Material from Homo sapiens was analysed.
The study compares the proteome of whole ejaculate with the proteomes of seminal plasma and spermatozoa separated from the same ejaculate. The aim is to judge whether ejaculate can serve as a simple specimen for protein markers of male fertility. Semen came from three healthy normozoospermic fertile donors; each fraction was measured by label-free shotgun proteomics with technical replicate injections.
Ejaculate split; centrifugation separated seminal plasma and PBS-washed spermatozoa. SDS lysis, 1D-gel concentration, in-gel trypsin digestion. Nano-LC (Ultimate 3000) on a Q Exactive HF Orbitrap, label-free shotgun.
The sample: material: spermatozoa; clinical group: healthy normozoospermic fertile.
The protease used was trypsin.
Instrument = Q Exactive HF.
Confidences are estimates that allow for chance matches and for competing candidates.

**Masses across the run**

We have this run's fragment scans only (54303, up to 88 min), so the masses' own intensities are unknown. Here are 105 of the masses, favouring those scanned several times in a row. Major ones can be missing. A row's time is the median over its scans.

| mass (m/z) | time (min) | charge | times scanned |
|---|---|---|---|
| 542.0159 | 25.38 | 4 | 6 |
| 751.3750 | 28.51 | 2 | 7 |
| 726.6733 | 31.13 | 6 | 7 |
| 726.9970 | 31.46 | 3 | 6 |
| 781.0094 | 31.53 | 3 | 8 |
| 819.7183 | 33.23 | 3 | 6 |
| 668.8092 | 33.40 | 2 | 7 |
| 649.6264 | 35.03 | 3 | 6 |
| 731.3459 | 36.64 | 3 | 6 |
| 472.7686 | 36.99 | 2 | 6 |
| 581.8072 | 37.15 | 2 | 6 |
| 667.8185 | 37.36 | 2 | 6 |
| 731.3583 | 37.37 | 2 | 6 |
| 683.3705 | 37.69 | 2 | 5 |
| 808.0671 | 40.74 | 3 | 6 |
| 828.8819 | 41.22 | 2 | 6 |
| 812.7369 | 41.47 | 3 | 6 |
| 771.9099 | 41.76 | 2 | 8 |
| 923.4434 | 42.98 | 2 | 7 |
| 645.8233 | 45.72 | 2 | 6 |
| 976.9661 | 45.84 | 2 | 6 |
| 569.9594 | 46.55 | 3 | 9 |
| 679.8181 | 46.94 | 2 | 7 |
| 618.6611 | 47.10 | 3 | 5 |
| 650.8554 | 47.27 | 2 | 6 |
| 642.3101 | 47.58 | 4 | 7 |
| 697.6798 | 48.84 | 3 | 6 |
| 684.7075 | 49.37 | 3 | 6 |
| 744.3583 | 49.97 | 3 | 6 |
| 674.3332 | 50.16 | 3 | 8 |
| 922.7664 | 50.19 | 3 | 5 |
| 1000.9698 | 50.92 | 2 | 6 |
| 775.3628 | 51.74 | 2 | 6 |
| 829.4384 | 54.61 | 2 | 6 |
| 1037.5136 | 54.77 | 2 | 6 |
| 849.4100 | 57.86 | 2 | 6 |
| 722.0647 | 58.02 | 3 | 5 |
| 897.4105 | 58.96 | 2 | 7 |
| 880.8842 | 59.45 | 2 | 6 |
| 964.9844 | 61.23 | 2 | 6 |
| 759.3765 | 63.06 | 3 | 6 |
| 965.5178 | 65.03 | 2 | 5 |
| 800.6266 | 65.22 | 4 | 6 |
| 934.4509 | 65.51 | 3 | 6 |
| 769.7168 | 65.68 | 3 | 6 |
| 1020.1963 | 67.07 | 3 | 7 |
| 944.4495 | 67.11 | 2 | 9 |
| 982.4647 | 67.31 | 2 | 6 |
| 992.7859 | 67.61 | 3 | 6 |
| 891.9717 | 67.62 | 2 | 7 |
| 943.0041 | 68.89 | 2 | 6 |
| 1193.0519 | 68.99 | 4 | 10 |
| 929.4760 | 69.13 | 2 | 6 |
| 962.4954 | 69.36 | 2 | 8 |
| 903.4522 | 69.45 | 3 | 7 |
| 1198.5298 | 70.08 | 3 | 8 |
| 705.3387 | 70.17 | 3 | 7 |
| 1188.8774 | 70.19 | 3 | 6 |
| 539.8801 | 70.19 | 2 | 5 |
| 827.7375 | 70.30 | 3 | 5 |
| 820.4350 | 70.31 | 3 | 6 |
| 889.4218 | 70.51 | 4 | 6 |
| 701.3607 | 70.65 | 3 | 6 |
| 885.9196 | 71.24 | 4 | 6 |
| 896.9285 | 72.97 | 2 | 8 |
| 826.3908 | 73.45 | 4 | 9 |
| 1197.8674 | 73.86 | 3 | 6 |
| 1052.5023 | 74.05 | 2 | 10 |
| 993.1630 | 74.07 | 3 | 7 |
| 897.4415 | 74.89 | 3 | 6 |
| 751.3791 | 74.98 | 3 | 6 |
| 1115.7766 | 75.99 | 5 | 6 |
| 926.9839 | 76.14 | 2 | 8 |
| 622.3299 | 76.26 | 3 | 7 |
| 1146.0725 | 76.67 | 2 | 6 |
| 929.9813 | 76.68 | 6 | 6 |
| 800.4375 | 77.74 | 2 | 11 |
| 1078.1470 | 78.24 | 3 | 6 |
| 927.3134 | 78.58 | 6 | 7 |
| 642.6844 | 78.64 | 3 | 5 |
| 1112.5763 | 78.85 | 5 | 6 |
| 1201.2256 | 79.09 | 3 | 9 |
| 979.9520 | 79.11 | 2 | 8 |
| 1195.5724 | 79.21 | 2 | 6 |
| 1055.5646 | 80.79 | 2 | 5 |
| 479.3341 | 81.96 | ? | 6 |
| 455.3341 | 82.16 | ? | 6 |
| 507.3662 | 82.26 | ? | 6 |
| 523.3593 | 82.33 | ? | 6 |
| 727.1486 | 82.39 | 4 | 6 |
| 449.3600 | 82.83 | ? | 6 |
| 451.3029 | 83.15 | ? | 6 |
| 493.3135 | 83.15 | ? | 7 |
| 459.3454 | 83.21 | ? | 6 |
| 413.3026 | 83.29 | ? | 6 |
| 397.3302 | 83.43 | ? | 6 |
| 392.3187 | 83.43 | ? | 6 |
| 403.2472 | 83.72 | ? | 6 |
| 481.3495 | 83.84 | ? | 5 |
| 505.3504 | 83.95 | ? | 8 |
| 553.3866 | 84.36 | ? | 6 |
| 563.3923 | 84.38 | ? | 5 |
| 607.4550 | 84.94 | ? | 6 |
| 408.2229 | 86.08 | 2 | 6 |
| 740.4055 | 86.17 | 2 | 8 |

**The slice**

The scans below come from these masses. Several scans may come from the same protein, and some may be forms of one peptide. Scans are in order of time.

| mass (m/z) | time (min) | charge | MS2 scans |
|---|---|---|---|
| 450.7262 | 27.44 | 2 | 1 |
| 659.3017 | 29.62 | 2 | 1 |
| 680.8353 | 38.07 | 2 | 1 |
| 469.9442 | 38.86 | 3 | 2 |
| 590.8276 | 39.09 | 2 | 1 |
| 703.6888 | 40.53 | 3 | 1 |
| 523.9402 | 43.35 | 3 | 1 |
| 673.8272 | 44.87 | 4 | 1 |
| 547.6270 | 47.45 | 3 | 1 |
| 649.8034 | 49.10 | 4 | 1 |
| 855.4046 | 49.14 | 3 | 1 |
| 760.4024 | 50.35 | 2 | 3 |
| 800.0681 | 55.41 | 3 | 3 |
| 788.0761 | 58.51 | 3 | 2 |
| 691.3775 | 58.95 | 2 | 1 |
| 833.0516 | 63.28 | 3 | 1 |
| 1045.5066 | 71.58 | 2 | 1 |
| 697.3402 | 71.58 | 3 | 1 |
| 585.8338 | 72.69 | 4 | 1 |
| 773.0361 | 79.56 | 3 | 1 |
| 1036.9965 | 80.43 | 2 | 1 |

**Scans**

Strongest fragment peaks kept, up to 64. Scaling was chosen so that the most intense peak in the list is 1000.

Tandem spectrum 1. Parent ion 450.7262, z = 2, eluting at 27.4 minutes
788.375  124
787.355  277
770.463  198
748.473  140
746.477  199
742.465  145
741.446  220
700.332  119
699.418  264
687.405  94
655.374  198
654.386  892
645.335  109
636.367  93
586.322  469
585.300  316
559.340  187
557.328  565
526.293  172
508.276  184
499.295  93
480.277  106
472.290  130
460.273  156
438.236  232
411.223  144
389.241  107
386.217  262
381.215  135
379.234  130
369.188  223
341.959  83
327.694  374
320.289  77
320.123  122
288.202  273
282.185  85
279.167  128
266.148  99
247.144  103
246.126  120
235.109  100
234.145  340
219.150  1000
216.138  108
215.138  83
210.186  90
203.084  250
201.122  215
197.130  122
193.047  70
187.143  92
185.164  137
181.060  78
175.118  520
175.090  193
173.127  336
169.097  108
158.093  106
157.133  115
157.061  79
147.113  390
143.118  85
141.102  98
Fragment matches:
| m/z | ion |
|---|---|
| 147.113 | y1 |
| 234.145 | y2 |
| 381.215 | y3 |
| 438.236 | y4 |
| 585.300 | y5 |
| 700.332 | y6 |
| 787.355 | y7 |
| 201.122 | b2 |
| 216.138 | y2-H2O |
| 173.127 | a2 |
Top hit: LSDFGFSK (secure)
Source protein: Testis-specific serine/threonine-protein kinase 2 (TSSK2, Q96PF2)

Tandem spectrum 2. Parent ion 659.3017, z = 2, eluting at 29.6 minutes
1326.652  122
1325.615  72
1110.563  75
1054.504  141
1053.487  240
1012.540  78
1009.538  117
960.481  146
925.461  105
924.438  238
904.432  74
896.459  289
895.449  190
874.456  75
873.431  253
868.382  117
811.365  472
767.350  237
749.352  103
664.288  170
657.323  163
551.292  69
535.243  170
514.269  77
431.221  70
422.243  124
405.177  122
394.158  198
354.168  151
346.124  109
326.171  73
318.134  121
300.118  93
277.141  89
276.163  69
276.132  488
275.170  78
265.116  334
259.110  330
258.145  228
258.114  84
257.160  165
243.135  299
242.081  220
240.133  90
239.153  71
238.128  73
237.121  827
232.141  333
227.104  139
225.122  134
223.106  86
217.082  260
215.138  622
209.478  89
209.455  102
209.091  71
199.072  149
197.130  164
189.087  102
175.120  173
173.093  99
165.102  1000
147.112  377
Fragment matches:
| m/z | ion |
|---|---|
| 175.120 | y1 |
| 232.141 | y2 |
| 535.243 | y5 |
| 664.288 | y6 |
| 811.365 | y7 |
| 924.438 | y8 |
| 1053.487 | y9 |
| 265.116 | b2 |
| 394.158 | b3 |
| 237.121 | a2 |
Top hit: TYEIFETSDGR (secure)
Source protein: Testis-specific serine/threonine-protein kinase 2 (TSSK2, Q96PF2)

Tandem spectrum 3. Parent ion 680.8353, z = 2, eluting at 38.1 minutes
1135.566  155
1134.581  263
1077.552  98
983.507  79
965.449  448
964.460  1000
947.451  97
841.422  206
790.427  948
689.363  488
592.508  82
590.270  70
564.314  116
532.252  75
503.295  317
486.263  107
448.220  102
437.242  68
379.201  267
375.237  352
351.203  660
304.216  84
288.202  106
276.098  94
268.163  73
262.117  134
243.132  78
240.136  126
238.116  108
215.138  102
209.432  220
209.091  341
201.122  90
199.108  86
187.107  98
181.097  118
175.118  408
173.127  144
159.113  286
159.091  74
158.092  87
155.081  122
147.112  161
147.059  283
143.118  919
Fragment matches:
| m/z | ion |
|---|---|
| 175.118 | y1 |
| 288.202 | y2 |
| 375.237 | y3 |
| 503.295 | y4 |
| 689.363 | y5 |
| 790.427 | y6 |
| 964.460 | y7 |
| 1077.552 | y8 |
| 1134.581 | y9 |
| 158.092 | y1-NH3 |
| 486.263 | y4-NH3 |
| 947.451 | y7-NH3 |
| 209.091 | b2-H2O |
| 379.201 | b4-H2O |
| 199.108 | a2 |
| 155.081 | PG internal |
| 173.127 | SL-CO internal |
| 201.122 | SL internal |
| 268.163 | PGL internal |
| 159.091 | Imm-W |
Top hit: EPGLC[Propionamide]TWQSLR (probable)
Source protein: Metalloproteinase inhibitor 1 (TIMP1, P01033)

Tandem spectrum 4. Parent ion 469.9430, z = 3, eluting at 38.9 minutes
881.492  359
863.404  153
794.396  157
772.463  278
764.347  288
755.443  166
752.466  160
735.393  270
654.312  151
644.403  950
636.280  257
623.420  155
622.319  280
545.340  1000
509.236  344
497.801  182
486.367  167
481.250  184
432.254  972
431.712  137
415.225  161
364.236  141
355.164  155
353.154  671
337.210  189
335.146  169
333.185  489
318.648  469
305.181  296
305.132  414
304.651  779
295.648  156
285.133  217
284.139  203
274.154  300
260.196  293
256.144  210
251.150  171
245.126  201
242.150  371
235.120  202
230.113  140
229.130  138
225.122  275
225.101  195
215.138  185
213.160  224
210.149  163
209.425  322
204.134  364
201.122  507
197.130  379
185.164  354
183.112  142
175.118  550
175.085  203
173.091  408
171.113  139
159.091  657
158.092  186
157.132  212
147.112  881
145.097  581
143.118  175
Fragment matches:
| m/z | ion |
|---|---|
| 147.112 | y1 |
| 260.196 | y2 |
| 486.367 | y4 |
| 623.420 | y5 |
| 752.466 | y6 |
| 881.492 | y7 |
| 497.801 | y8++ |
| 242.150 | b2 |
| 432.254 | y7-H2O++ |
| 225.122 | b2-NH3 |
Top hit: LQTALEEHLILK (secure)
Source protein: Schlafen-like protein 1 (SLFNL1, Q499Z3)
Looks chimeric with: HSQPWQVLVASR (3+), giving y1 175.118, y3 333.185, b3 353.154, y5 545.340, y6 644.403, b6 764.347, y7 772.463

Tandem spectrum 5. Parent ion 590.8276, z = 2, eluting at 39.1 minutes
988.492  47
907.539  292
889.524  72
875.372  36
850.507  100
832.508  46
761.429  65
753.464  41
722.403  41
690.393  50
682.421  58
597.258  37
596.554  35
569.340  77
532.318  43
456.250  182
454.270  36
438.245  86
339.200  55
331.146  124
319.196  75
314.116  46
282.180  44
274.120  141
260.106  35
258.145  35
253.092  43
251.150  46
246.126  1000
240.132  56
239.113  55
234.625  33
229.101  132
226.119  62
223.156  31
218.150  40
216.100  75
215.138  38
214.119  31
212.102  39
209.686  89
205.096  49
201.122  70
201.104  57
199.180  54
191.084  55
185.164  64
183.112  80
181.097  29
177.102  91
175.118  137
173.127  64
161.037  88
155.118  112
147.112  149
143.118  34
Fragment matches:
| m/z | ion |
|---|---|
| 147.112 | y1 |
| 218.150 | y2 |
| 319.196 | y3 |
| 456.250 | y4 |
| 569.340 | y5 |
| 682.421 | y6 |
| 753.464 | y7 |
| 850.507 | y8 |
| 907.539 | y9 |
| 454.270 | y9++ |
| 274.120 | b2 |
| 331.146 | b3 |
| 201.122 | y2-NH3 |
| 438.245 | y4-H2O |
| 832.508 | y8-H2O |
| 889.524 | y9-H2O |
| 246.126 | a2 |
| 223.156 | IH-CO internal |
| 226.119 | GPA internal |
| 239.113 | HT internal |
| 251.150 | IH internal |
| 282.180 | PAL internal |
| 339.200 | LGPA internal |
Top hit: C[Carbamidomethyl]LGPALIHTAK (secure)
Source protein: Succinate dehydrogenase cytochrome b560 subunit, mitochondrial (SDHC, Q99643)

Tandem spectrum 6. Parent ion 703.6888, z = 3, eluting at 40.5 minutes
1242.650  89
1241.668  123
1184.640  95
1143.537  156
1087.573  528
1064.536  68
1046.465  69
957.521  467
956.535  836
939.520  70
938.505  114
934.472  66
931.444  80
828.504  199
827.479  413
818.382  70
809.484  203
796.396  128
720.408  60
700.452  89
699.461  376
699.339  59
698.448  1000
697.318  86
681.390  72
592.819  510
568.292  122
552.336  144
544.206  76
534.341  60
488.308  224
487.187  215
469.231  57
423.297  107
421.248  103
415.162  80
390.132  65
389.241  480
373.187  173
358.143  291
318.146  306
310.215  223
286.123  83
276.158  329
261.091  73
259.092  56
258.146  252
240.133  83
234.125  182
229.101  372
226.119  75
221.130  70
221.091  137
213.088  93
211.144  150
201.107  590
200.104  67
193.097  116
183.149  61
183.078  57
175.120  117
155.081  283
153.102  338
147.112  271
Fragment matches:
| m/z | ion |
|---|---|
| 175.120 | y1 |
| 534.341 | y4 |
| 720.408 | y6 |
| 1064.536 | y9 |
| 200.104 | b2 |
| 183.078 | b2-NH3 |
Top hit: AQSQPQLYQTDQGEVFLR picked at isotope +1 (uncertain)
Source protein: Schlafen-like protein 1 (SLFNL1, Q499Z3), if the peptide is right

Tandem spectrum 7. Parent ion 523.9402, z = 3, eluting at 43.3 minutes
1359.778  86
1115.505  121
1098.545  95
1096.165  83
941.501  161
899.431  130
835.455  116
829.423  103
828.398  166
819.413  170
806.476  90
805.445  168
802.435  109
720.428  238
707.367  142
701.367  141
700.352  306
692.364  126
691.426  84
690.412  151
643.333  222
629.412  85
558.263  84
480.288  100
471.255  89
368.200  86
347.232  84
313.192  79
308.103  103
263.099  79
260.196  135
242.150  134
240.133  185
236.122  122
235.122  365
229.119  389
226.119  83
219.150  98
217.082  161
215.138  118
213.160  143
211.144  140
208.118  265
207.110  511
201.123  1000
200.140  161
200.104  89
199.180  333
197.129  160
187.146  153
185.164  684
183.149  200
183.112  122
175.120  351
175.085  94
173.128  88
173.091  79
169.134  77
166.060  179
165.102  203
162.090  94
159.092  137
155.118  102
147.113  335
Fragment matches:
| m/z | ion |
|---|---|
| 175.120 | y1 |
| 643.333 | y5 |
| 700.352 | y6 |
| 828.398 | y7 |
| 899.431 | y8 |
| 1115.505 | y10 |
| 558.263 | y10++ |
| 229.119 | b2 |
| 201.123 | a2 |
Top hit: DLLLSEAQGPFSHR (secure)
Source protein: Schlafen-like protein 1 (SLFNL1, Q499Z3)

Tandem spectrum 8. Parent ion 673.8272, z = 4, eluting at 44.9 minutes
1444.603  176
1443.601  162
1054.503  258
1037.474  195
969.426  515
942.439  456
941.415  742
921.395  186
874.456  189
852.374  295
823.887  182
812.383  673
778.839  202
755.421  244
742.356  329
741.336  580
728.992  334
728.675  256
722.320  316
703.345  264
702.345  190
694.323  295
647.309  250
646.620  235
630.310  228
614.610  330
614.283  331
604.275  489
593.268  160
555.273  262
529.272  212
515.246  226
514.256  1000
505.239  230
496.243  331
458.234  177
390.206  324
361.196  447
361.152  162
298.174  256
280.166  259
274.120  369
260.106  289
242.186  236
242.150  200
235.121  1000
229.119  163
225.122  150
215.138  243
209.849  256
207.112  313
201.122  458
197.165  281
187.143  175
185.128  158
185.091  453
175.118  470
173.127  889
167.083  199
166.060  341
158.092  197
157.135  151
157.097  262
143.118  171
Fragment matches:
| m/z | ion |
|---|---|
| 175.118 | y1 |
| 361.196 | y2 |
| 604.275 | y4 |
| 741.336 | y5 |
| 812.383 | y6 |
| 941.415 | y7 |
| 1054.503 | y8 |
| 1443.601 | y11 |
| 722.320 | y11++ |
| 778.839 | y12++ |
| 852.374 | y13++ |
| 614.283 | y14+++ |
| 969.426 | y15++ |
| 646.620 | y15+++ |
| 242.186 | b2 |
| 755.421 | b7 |
| 158.092 | y1-NH3 |
| 1037.474 | y8-NH3 |
| 280.166 | IPS-H2O internal |
| 298.174 | IPS internal |
| 1444.603 | y11 iso1 |
Top hit: KIPSITDPHFIDNC[Carbamidomethyl]IEAHNEWR (secure)
Source protein: GLIPR1-like protein 1 (GLIPR1L1, Q6UWM5)

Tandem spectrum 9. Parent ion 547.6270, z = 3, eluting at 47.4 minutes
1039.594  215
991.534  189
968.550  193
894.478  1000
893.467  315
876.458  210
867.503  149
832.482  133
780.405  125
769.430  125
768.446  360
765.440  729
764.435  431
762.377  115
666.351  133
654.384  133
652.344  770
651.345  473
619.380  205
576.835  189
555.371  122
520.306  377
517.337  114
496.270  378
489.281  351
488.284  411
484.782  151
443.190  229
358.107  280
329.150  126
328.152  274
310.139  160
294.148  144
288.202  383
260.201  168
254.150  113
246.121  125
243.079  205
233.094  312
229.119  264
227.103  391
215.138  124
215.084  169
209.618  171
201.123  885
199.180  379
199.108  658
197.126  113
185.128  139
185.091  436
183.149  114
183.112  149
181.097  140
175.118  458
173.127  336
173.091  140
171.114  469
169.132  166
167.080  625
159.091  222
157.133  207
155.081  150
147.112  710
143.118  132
Fragment matches:
| m/z | ion |
|---|---|
| 147.112 | y1 |
| 260.201 | y2 |
| 517.337 | y5 |
| 654.384 | y6 |
| 768.446 | y7 |
| 867.503 | y8 |
| 968.550 | y9 |
| 484.782 | y9++ |
| 1039.594 | y10 |
| 520.306 | y10++ |
| 576.835 | y11++ |
| 243.079 | b2-H2O |
| 358.107 | b3-H2O |
| 233.094 | a2 |
Top hit: EMDILATVNHGSIIK (secure)
Source protein: Testis-specific serine/threonine-protein kinase 2 (TSSK2, Q96PF2)

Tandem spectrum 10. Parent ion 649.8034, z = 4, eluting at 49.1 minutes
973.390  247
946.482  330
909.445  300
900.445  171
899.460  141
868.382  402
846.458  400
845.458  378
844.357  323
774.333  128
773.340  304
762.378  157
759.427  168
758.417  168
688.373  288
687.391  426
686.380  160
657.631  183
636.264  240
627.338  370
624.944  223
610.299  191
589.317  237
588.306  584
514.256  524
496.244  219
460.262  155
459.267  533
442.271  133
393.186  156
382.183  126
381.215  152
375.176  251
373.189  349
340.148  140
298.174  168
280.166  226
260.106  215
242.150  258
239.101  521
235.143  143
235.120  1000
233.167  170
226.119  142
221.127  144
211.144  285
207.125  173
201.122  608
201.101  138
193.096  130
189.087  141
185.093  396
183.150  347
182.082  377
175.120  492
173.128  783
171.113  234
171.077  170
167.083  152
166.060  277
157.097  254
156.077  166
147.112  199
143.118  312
Fragment matches:
| m/z | ion |
|---|---|
| 175.120 | y1 |
| 393.186 | y2 |
| 636.264 | y4 |
| 773.340 | y5 |
| 844.357 | y6 |
| 868.382 | y13++ |
| 624.944 | y14+++ |
| 211.144 | b2 |
| 298.174 | b3 |
| 627.338 | b6 |
| 375.176 | y2-H2O |
| 280.166 | b3-H2O |
| 183.150 | a2 |
Top hit: IPSITDPHFIDNC[Carbamidomethyl]IEAHNEW[Dioxidation]R (probable)
Source protein: GLIPR1-like protein 1 (GLIPR1L1, Q6UWM5)

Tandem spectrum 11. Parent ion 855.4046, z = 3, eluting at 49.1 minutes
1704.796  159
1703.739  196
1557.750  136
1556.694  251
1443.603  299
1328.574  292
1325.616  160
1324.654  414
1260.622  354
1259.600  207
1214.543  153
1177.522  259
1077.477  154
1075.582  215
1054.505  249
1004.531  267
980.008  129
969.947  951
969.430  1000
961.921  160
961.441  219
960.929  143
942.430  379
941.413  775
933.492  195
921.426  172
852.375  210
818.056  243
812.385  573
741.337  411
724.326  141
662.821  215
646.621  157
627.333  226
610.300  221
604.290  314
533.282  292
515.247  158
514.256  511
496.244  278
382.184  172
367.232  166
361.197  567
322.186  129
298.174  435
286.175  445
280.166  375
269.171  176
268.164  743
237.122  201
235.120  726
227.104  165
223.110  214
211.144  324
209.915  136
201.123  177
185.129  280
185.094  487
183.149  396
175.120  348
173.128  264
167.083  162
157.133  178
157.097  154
Relative to scan 10, this peptide measures about 31.99 Da lighter. Recurring here: that scan's b2, b3, b6 and y1. Shifted by that mass, divided by the ion's charge: scan 10's y2 to 361.197, y5 to 741.337, y13++ to 852.375.
Fragment matches:
| m/z | ion |
|---|---|
| 175.120 | y1 |
| 361.197 | y2 |
| 604.290 | y4 |
| 741.337 | y5 |
| 812.385 | y6 |
| 941.413 | y7 |
| 1054.505 | y8 |
| 1214.543 | y9 |
| 1328.574 | y10 |
| 1443.603 | y11 |
| 1556.694 | y12 |
| 1703.739 | y13 |
| 852.375 | y13++ |
| 969.430 | y15++ |
| 1077.477 | y17++ |
| 1177.522 | y19++ |
| 211.144 | b2 |
| 298.174 | b3 |
| 627.333 | b6 |
| 724.326 | y5-NH3 |
| 960.929 | y15-NH3++ |
| 280.166 | b3-H2O |
| 183.149 | a2 |
| 173.128 | SI-CO internal |
| 201.123 | SI internal |
| 235.120 | PH internal |
| 382.184 | PHF internal |
| 610.300 | PHFID internal |
Top hit: IPSITDPHFIDNC[Carbamidomethyl]IEAHNEWR (secure)
Source protein: GLIPR1-like protein 1 (GLIPR1L1, Q6UWM5)

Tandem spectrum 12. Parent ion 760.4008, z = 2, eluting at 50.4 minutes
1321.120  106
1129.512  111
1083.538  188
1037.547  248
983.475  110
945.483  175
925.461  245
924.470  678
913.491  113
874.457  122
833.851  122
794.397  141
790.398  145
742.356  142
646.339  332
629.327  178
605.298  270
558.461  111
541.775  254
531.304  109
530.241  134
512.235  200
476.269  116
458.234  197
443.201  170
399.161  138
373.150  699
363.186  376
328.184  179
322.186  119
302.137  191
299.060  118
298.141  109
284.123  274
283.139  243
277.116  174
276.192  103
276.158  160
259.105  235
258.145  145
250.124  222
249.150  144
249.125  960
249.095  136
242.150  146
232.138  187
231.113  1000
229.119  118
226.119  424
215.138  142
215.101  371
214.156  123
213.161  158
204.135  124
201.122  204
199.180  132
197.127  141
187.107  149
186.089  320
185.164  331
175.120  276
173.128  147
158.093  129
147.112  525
Fragment matches:
| m/z | ion |
|---|---|
| 175.120 | y1 |
| 232.138 | y2 |
| 458.234 | y4 |
| 605.298 | y5 |
| 924.470 | y8 |
| 1037.547 | y9 |
| 201.122 | b2 |
| 258.145 | b3 |
| 158.093 | y1-NH3 |
| 173.128 | a2 |
Top hit: SLGPQLYGVFPEGR (secure)
Source protein: Choline/ethanolamine kinase (CHKB, Q9Y259)

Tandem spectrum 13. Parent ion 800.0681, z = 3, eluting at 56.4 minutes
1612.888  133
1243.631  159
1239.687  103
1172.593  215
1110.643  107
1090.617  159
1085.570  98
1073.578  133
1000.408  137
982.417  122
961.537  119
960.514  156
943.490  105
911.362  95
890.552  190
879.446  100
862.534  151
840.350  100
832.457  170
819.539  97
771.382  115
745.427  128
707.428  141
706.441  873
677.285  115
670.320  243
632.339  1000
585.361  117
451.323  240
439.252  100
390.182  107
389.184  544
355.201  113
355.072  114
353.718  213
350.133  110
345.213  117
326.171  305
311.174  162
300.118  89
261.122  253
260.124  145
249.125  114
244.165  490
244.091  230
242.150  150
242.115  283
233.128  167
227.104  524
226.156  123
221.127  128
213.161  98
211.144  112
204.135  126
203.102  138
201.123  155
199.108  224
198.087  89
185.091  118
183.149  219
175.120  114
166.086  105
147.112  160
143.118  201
Fragment matches:
| m/z | ion |
|---|---|
| 147.112 | y1 |
| 244.165 | y2 |
| 632.339 | y5 |
| 745.427 | y6 |
| 832.457 | y7 |
| 960.514 | y8 |
| 249.125 | b2 |
| 1000.408 | b10 |
| 226.156 | y2-H2O |
| 355.201 | y3-NH3 |
| 943.490 | y8-NH3 |
| 879.446 | y16-NH3++ |
| 911.362 | b9-H2O |
| 982.417 | b10-H2O |
| 221.127 | a2 |
| 326.171 | PEV internal |
| 389.184 | PYQ internal |
| 439.252 | PEVL internal |
Top hit: TFC[Carbamidomethyl]GSAAYAAPEVLQSIPYQPK (probable)
Source protein: Testis-specific serine/threonine-protein kinase 2 (TSSK2, Q96PF2)
Looks chimeric with: TTGIVM[Oxidation]DSGDGVTHTVPIYEGYALPHAILR (4+), giving y1 175.120, b2 203.102, b3 260.124, y8 890.552, y10 1110.643, y11 1239.687, y14 1612.888

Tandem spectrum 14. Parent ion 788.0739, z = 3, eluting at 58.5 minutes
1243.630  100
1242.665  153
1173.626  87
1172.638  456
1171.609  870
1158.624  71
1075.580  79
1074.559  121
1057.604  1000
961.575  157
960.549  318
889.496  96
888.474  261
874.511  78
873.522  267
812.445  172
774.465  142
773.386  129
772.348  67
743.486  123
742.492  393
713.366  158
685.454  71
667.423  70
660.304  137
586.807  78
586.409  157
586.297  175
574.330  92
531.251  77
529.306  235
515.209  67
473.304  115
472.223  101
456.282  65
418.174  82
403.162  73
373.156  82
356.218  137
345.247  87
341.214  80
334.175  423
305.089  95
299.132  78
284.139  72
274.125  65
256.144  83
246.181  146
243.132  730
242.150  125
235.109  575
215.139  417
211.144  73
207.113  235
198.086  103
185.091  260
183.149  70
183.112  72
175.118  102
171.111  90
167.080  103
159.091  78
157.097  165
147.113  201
Fragment matches:
| m/z | ion |
|---|---|
| 147.113 | y1 |
| 246.181 | y2 |
| 345.247 | y3 |
| 473.304 | y4 |
| 685.454 | y6 |
| 742.492 | y7 |
| 873.522 | y8 |
| 960.549 | y9 |
| 1057.604 | y10 |
| 529.306 | y10++ |
| 243.132 | b2 |
| 356.218 | b3 |
| 660.304 | b6 |
| 773.386 | b7 |
| 456.282 | y4-NH3 |
| 1242.665 | y12-NH3 |
| 215.139 | a2 |
| 305.089 | C[Carbamidomethyl]SG internal |
| 373.156 | PSMG internal |
| 403.162 | ELC[Carbamidomethyl] internal |
| 418.174 | LC[Carbamidomethyl]SG internal |
| 472.223 | PSMGV internal |
Top hit: IELC[Carbamidomethyl]SGLSEGGTTPSMGVLQVVK (secure)
Source protein: Copper homeostasis protein cutC homolog (CUTC, Q9NTM9)

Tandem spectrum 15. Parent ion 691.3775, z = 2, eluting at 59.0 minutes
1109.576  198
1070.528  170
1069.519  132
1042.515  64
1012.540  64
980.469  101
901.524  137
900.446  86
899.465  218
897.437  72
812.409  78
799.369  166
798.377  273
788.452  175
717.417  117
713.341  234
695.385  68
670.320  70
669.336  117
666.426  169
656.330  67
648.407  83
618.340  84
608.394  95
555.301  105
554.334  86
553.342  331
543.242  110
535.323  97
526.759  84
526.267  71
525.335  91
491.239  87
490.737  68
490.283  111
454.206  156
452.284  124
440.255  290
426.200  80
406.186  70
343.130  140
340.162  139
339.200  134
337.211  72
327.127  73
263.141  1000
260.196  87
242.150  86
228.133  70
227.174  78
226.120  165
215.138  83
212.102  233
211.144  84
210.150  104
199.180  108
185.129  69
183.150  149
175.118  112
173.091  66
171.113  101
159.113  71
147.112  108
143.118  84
Fragment matches:
| m/z | ion |
|---|---|
| 263.141 | y2 |
| 440.255 | b4 |
| 553.342 | b5 |
| 666.426 | b6 |
| 812.409 | y7-NH3 |
| 535.323 | b5-H2O |
| 648.407 | b6-H2O |
| 171.113 | a2 |
| 339.200 | PQL internal |
| 340.162 | PNQ internal |
| 452.284 | PQLI internal |
| 454.206 | PNQN internal |
Top hit: TPQLIIPNQNPF (favoured)
Source protein: GLIPR1-like protein 1 (GLIPR1L1, Q6UWM5), if the peptide is right

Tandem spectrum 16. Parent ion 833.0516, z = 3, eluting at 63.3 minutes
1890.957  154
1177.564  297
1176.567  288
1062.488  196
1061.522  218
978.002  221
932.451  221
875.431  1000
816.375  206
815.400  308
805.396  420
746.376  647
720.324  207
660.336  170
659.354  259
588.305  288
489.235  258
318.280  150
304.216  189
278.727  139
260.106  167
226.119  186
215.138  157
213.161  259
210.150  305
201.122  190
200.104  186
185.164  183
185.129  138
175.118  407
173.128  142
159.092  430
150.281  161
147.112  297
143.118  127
Fragment matches:
| m/z | ion |
|---|---|
| 175.118 | y1 |
| 489.235 | y4 |
| 588.305 | y5 |
| 659.354 | y6 |
| 746.376 | y7 |
| 875.431 | y8 |
| 1061.522 | y10 |
| 1176.567 | y11 |
| 200.104 | b3 |
| 1062.488 | b11 |
| 816.375 | b9-H2O |
| 260.106 | VC[Carbamidomethyl] internal |
| 1177.564 | y11 iso1 |
Top hit: AGAAN[Deamidated]GFLMEVC[Carbamidomethyl]VDSVESAVNAER (probable)
Source protein: Copper homeostasis protein cutC homolog (CUTC, Q9NTM9)

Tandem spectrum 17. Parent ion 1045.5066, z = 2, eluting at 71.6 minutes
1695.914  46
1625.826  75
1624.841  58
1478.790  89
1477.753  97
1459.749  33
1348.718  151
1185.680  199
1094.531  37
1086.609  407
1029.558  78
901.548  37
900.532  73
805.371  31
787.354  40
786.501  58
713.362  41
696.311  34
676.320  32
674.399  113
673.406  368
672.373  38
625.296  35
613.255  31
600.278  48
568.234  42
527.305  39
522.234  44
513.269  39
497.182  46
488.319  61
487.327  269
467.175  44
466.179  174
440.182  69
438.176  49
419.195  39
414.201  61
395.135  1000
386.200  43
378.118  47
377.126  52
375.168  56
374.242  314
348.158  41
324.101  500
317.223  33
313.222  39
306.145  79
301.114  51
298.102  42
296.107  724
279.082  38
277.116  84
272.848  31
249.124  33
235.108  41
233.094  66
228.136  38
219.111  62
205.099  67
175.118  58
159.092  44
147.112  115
Fragment matches:
| m/z | ion |
|---|---|
| 147.112 | y1 |
| 317.223 | y3 |
| 374.242 | y4 |
| 487.327 | y5 |
| 673.406 | y6 |
| 786.501 | y7 |
| 900.532 | y8 |
| 1029.558 | y9 |
| 1086.609 | y10 |
| 1185.680 | y11 |
| 1348.718 | y12 |
| 1477.753 | y13 |
| 1624.841 | y14 |
| 324.101 | b2 |
| 395.135 | b3 |
| 466.179 | b4 |
| 613.255 | b5 |
| 1459.749 | y13-H2O |
| 377.126 | b3-H2O |
| 296.107 | a2 |
| 228.136 | NI internal |
| 235.108 | YA internal |
| 301.114 | GEN internal |
| 306.145 | YAA internal |
| 348.158 | AFE internal |
| 414.201 | GENI internal |
| 419.195 | AAFE internal |
| 440.182 | FEY internal |
| 159.092 | Imm-W |
Top hit: C[Carbamidomethyl]YAAFEYVGENIWLGGIK (secure)
Source protein: GLIPR1-like protein 1 (GLIPR1L1, Q6UWM5)

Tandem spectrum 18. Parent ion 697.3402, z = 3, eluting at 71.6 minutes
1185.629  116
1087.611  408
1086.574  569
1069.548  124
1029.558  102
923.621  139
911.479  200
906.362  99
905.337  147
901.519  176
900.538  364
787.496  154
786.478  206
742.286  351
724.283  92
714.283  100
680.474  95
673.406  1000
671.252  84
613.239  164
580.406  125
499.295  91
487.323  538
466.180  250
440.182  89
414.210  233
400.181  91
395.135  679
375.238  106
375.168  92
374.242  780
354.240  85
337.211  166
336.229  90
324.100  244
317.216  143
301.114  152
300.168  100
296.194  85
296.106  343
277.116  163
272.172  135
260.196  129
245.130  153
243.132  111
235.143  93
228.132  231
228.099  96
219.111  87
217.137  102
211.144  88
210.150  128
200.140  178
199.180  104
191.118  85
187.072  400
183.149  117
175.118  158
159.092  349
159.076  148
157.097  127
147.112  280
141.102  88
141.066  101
The same neutral mass as scan 17, at another charge and at about the same time. Recurring here: that scan's b4, y1, y3, y4, y5, y6, y8 and y9.
Fragment matches:
| m/z | ion |
|---|---|
| 147.112 | y1 |
| 260.196 | y2 |
| 317.216 | y3 |
| 374.242 | y4 |
| 487.323 | y5 |
| 673.406 | y6 |
| 337.211 | y6++ |
| 786.478 | y7 |
| 900.538 | y8 |
| 1029.558 | y9 |
| 1086.574 | y10 |
| 324.100 | b2 |
| 395.135 | b3 |
| 466.180 | b4 |
| 613.239 | b5 |
| 742.286 | b6 |
| 905.337 | b7 |
| 1069.548 | y10-NH3 |
| 724.283 | b6-H2O |
| 296.106 | a2 |
| 157.097 | VG internal |
| 159.076 | GE-CO internal |
| 187.072 | GE internal |
| 191.118 | AF-CO internal |
| 200.140 | NI-CO internal |
| 219.111 | AF internal |
| 228.132 | NI internal |
| 277.116 | FE internal |
| 300.168 | IW internal |
| 301.114 | GEN internal |
| 400.181 | VGEN internal |
| 414.210 | NIW internal |
| 440.182 | FEY internal |
| 159.092 | Imm-W |
Top hit: C[Carbamidomethyl]YAAFEYVGENIWLGGIK (secure)
Source protein: GLIPR1-like protein 1 (GLIPR1L1, Q6UWM5)

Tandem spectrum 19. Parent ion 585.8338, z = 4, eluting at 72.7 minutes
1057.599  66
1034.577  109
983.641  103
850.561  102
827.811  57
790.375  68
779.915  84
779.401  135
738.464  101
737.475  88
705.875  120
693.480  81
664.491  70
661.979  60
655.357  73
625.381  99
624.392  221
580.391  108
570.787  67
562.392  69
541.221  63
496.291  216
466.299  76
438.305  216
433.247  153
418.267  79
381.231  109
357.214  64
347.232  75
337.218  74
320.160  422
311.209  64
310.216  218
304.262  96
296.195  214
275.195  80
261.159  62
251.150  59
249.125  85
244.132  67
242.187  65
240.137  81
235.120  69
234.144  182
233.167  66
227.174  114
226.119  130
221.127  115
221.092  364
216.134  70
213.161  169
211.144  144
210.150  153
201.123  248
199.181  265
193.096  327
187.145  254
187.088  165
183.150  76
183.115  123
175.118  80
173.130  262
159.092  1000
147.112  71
Fragment matches:
| m/z | ion |
|---|---|
| 147.112 | y1 |
| 234.144 | y2 |
| 347.232 | y3 |
| 418.267 | y4 |
| 1034.577 | y9 |
| 655.357 | y11++ |
| 705.875 | y12++ |
| 779.401 | y13++ |
| 201.123 | b2 |
| 216.134 | y2-H2O |
| 183.115 | b2-H2O |
| 296.195 | b3-H2O |
| 466.299 | b5-H2O |
| 173.130 | a2 |
| 357.214 | LGSV internal |
Top hit: VTLLGSVIFTFQHTQHLAISK (probable)
Source protein: Trimeric intracellular cation channel type B (TMEM38B, Q9NVV0)

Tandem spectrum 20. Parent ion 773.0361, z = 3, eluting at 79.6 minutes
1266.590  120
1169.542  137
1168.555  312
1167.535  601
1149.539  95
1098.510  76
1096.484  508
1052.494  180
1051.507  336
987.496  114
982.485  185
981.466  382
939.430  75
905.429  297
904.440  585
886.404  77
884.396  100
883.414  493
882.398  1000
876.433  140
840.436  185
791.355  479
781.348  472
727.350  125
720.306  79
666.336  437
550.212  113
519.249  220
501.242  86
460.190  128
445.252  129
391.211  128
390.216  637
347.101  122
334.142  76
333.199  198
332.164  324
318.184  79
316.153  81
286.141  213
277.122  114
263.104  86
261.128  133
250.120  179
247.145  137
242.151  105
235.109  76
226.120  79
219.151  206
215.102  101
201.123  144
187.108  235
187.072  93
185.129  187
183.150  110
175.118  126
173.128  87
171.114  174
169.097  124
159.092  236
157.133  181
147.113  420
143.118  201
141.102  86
Fragment matches:
| m/z | ion |
|---|---|
| 147.113 | y1 |
| 390.216 | y3 |
| 519.249 | y4 |
| 666.336 | y5 |
| 781.348 | y6 |
| 882.398 | y7 |
| 981.466 | y8 |
| 1096.484 | y9 |
| 1167.535 | y10 |
| 1266.590 | y11 |
| 185.129 | b2 |
| 332.164 | b3 |
| 445.252 | b4 |
| 791.355 | b7 |
| 904.440 | b8 |
| 1051.507 | b9 |
| 501.242 | y4-H2O |
| 1149.539 | y10-H2O |
| 727.350 | b7-CH4SO |
| 886.404 | b8-H2O |
| 987.496 | b9-CH4SO |
| 157.133 | a2 |
| 876.433 | a8 |
| 143.118 | GL-CO internal |
| 171.114 | GL internal |
| 173.128 | VT-CO internal |
| 187.072 | EG internal |
| 187.108 | DV-CO internal |
| 201.123 | VT internal |
| 215.102 | DV internal |
| 219.151 | FV-CO internal |
| 235.109 | DF-CO internal |
| 247.145 | FV internal |
| 261.128 | LM[Oxidation] internal |
| 263.104 | DF internal |
| 286.141 | VAD internal |
| 316.153 | DVT internal |
| 318.184 | GLF internal |
| 334.142 | FEG internal |
| 347.101 | C[Carbamidomethyl]EG internal |
| 460.190 | LC[Carbamidomethyl]EG internal |
| 159.092 | Imm-W |
Top hit: ALM[Oxidation]LC[Carbamidomethyl]EGLFVADVTDFEGWK (secure)
Source protein: Galectin-3-binding protein (LGALS3BP, Q08380)

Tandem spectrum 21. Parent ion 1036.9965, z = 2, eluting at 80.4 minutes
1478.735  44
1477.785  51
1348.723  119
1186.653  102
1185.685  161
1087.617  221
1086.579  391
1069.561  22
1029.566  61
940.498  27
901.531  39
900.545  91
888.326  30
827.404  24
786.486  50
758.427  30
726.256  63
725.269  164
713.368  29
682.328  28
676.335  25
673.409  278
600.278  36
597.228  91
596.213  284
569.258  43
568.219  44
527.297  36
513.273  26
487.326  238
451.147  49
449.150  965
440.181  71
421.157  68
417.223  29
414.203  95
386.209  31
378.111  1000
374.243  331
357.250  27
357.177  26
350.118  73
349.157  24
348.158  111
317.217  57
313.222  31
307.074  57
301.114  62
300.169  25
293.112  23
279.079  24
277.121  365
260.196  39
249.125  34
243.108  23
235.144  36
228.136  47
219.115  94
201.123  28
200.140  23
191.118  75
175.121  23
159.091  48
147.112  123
Compared with scan 17, the neutral mass is about 17.02 Da lighter. Recurring here: that scan's y5, y6, y7, y8, y9, y11, y12 and y13. Moved by the same mass: scan 17's b2 to 307.074, b3 to 378.111, b4 to 449.150.
Fragment matches:
| m/z | ion |
|---|---|
| 147.112 | y1 |
| 260.196 | y2 |
| 317.217 | y3 |
| 374.243 | y4 |
| 487.326 | y5 |
| 673.409 | y6 |
| 786.486 | y7 |
| 900.545 | y8 |
| 1029.566 | y9 |
| 1086.579 | y10 |
| 1185.685 | y11 |
| 1348.723 | y12 |
| 1477.785 | y13 |
| 307.074 | b2 |
| 378.111 | b3 |
| 449.150 | b4 |
| 596.213 | b5 |
| 725.269 | b6 |
| 888.326 | b7 |
| 1069.561 | y10-NH3 |
| 279.079 | a2 |
| 350.118 | a3 |
| 568.219 | a5 |
| 200.140 | NI-CO internal |
| 228.136 | NI internal |
| 293.112 | EY internal |
| 300.169 | IW internal |
| 301.114 | GEN internal |
| 348.158 | AFE internal |
| 357.177 | ENI internal |
| 440.181 | FEY internal |
| 527.297 | NIWL internal |
| 159.091 | Imm-W |
Top hit: C[Pyro-carbamidomethyl]YAAFEYVGENIWLGGIK (favoured)
Source protein: GLIPR1-like protein 1 (GLIPR1L1, Q6UWM5), if the peptide is right

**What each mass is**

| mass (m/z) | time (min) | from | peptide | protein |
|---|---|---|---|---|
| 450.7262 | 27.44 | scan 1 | LSDFGFSK | TSSK2 |
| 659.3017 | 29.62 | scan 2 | TYEIFETSDGR | TSSK2 |
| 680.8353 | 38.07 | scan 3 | EPGLC[Propionamide]TWQSLR | TIMP1 |
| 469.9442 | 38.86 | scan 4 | LQTALEEHLILK | SLFNL1 |
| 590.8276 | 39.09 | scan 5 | C[Carbamidomethyl]LGPALIHTAK | SDHC |
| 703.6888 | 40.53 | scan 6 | AQSQPQLYQTDQGEVFLR picked at isotope +1 (only a guess) | SLFNL1, if the peptide is right |
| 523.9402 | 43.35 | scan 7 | DLLLSEAQGPFSHR | SLFNL1 |
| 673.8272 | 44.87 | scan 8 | KIPSITDPHFIDNC[Carbamidomethyl]IEAHNEWR | GLIPR1L1 |
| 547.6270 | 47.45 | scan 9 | EMDILATVNHGSIIK | TSSK2 |
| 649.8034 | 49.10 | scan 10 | IPSITDPHFIDNC[Carbamidomethyl]IEAHNEW[Dioxidation]R | GLIPR1L1 |
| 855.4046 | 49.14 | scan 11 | IPSITDPHFIDNC[Carbamidomethyl]IEAHNEWR | GLIPR1L1 |
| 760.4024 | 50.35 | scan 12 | SLGPQLYGVFPEGR | CHKB |
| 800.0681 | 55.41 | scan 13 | TFC[Carbamidomethyl]GSAAYAAPEVLQSIPYQPK | TSSK2 |
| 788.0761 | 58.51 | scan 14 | IELC[Carbamidomethyl]SGLSEGGTTPSMGVLQVVK | CUTC |
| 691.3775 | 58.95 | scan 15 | TPQLIIPNQNPF (uncertain) | GLIPR1L1, if the peptide is right |
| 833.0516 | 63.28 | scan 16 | AGAAN[Deamidated]GFLMEVC[Carbamidomethyl]VDSVESAVNAER | CUTC |
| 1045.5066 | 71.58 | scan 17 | C[Carbamidomethyl]YAAFEYVGENIWLGGIK | GLIPR1L1 |
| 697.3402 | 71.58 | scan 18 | C[Carbamidomethyl]YAAFEYVGENIWLGGIK | GLIPR1L1 |
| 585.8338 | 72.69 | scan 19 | VTLLGSVIFTFQHTQHLAISK | TMEM38B |
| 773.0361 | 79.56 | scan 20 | ALM[Oxidation]LC[Carbamidomethyl]EGLFVADVTDFEGWK | LGALS3BP |
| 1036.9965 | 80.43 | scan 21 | C[Pyro-carbamidomethyl]YAAFEYVGENIWLGGIK (uncertain) | GLIPR1L1, if the peptide is right |

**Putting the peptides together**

- Scans 1, 2, 9 and 13: 4 peptides of Testis-specific serine/threonine-protein kinase 2 (TSSK2, Q96PF2). These scans cover residues 60-85, 152-159 and 174-195 of its 358 residues.
- Scans 4 and 7: 2 peptides of Schlafen-like protein 1 (SLFNL1, Q499Z3). These scans cover residues 112-123 and 131-144 of its 407 residues. Scan 6 may belong here too.
- Scans 8, 10, 11, 17 and 18: 3 peptides of GLIPR1-like protein 1 (GLIPR1L1, Q6UWM5). These scans cover residues 24-45 and 89-106 of its 242 residues. Scans 15 and 21 may belong here too.
- Scans 14 and 16: 2 peptides of Copper homeostasis protein cutC homolog (CUTC, Q9NTM9). These scans cover residues 20-43 and 49-71 of its 273 residues.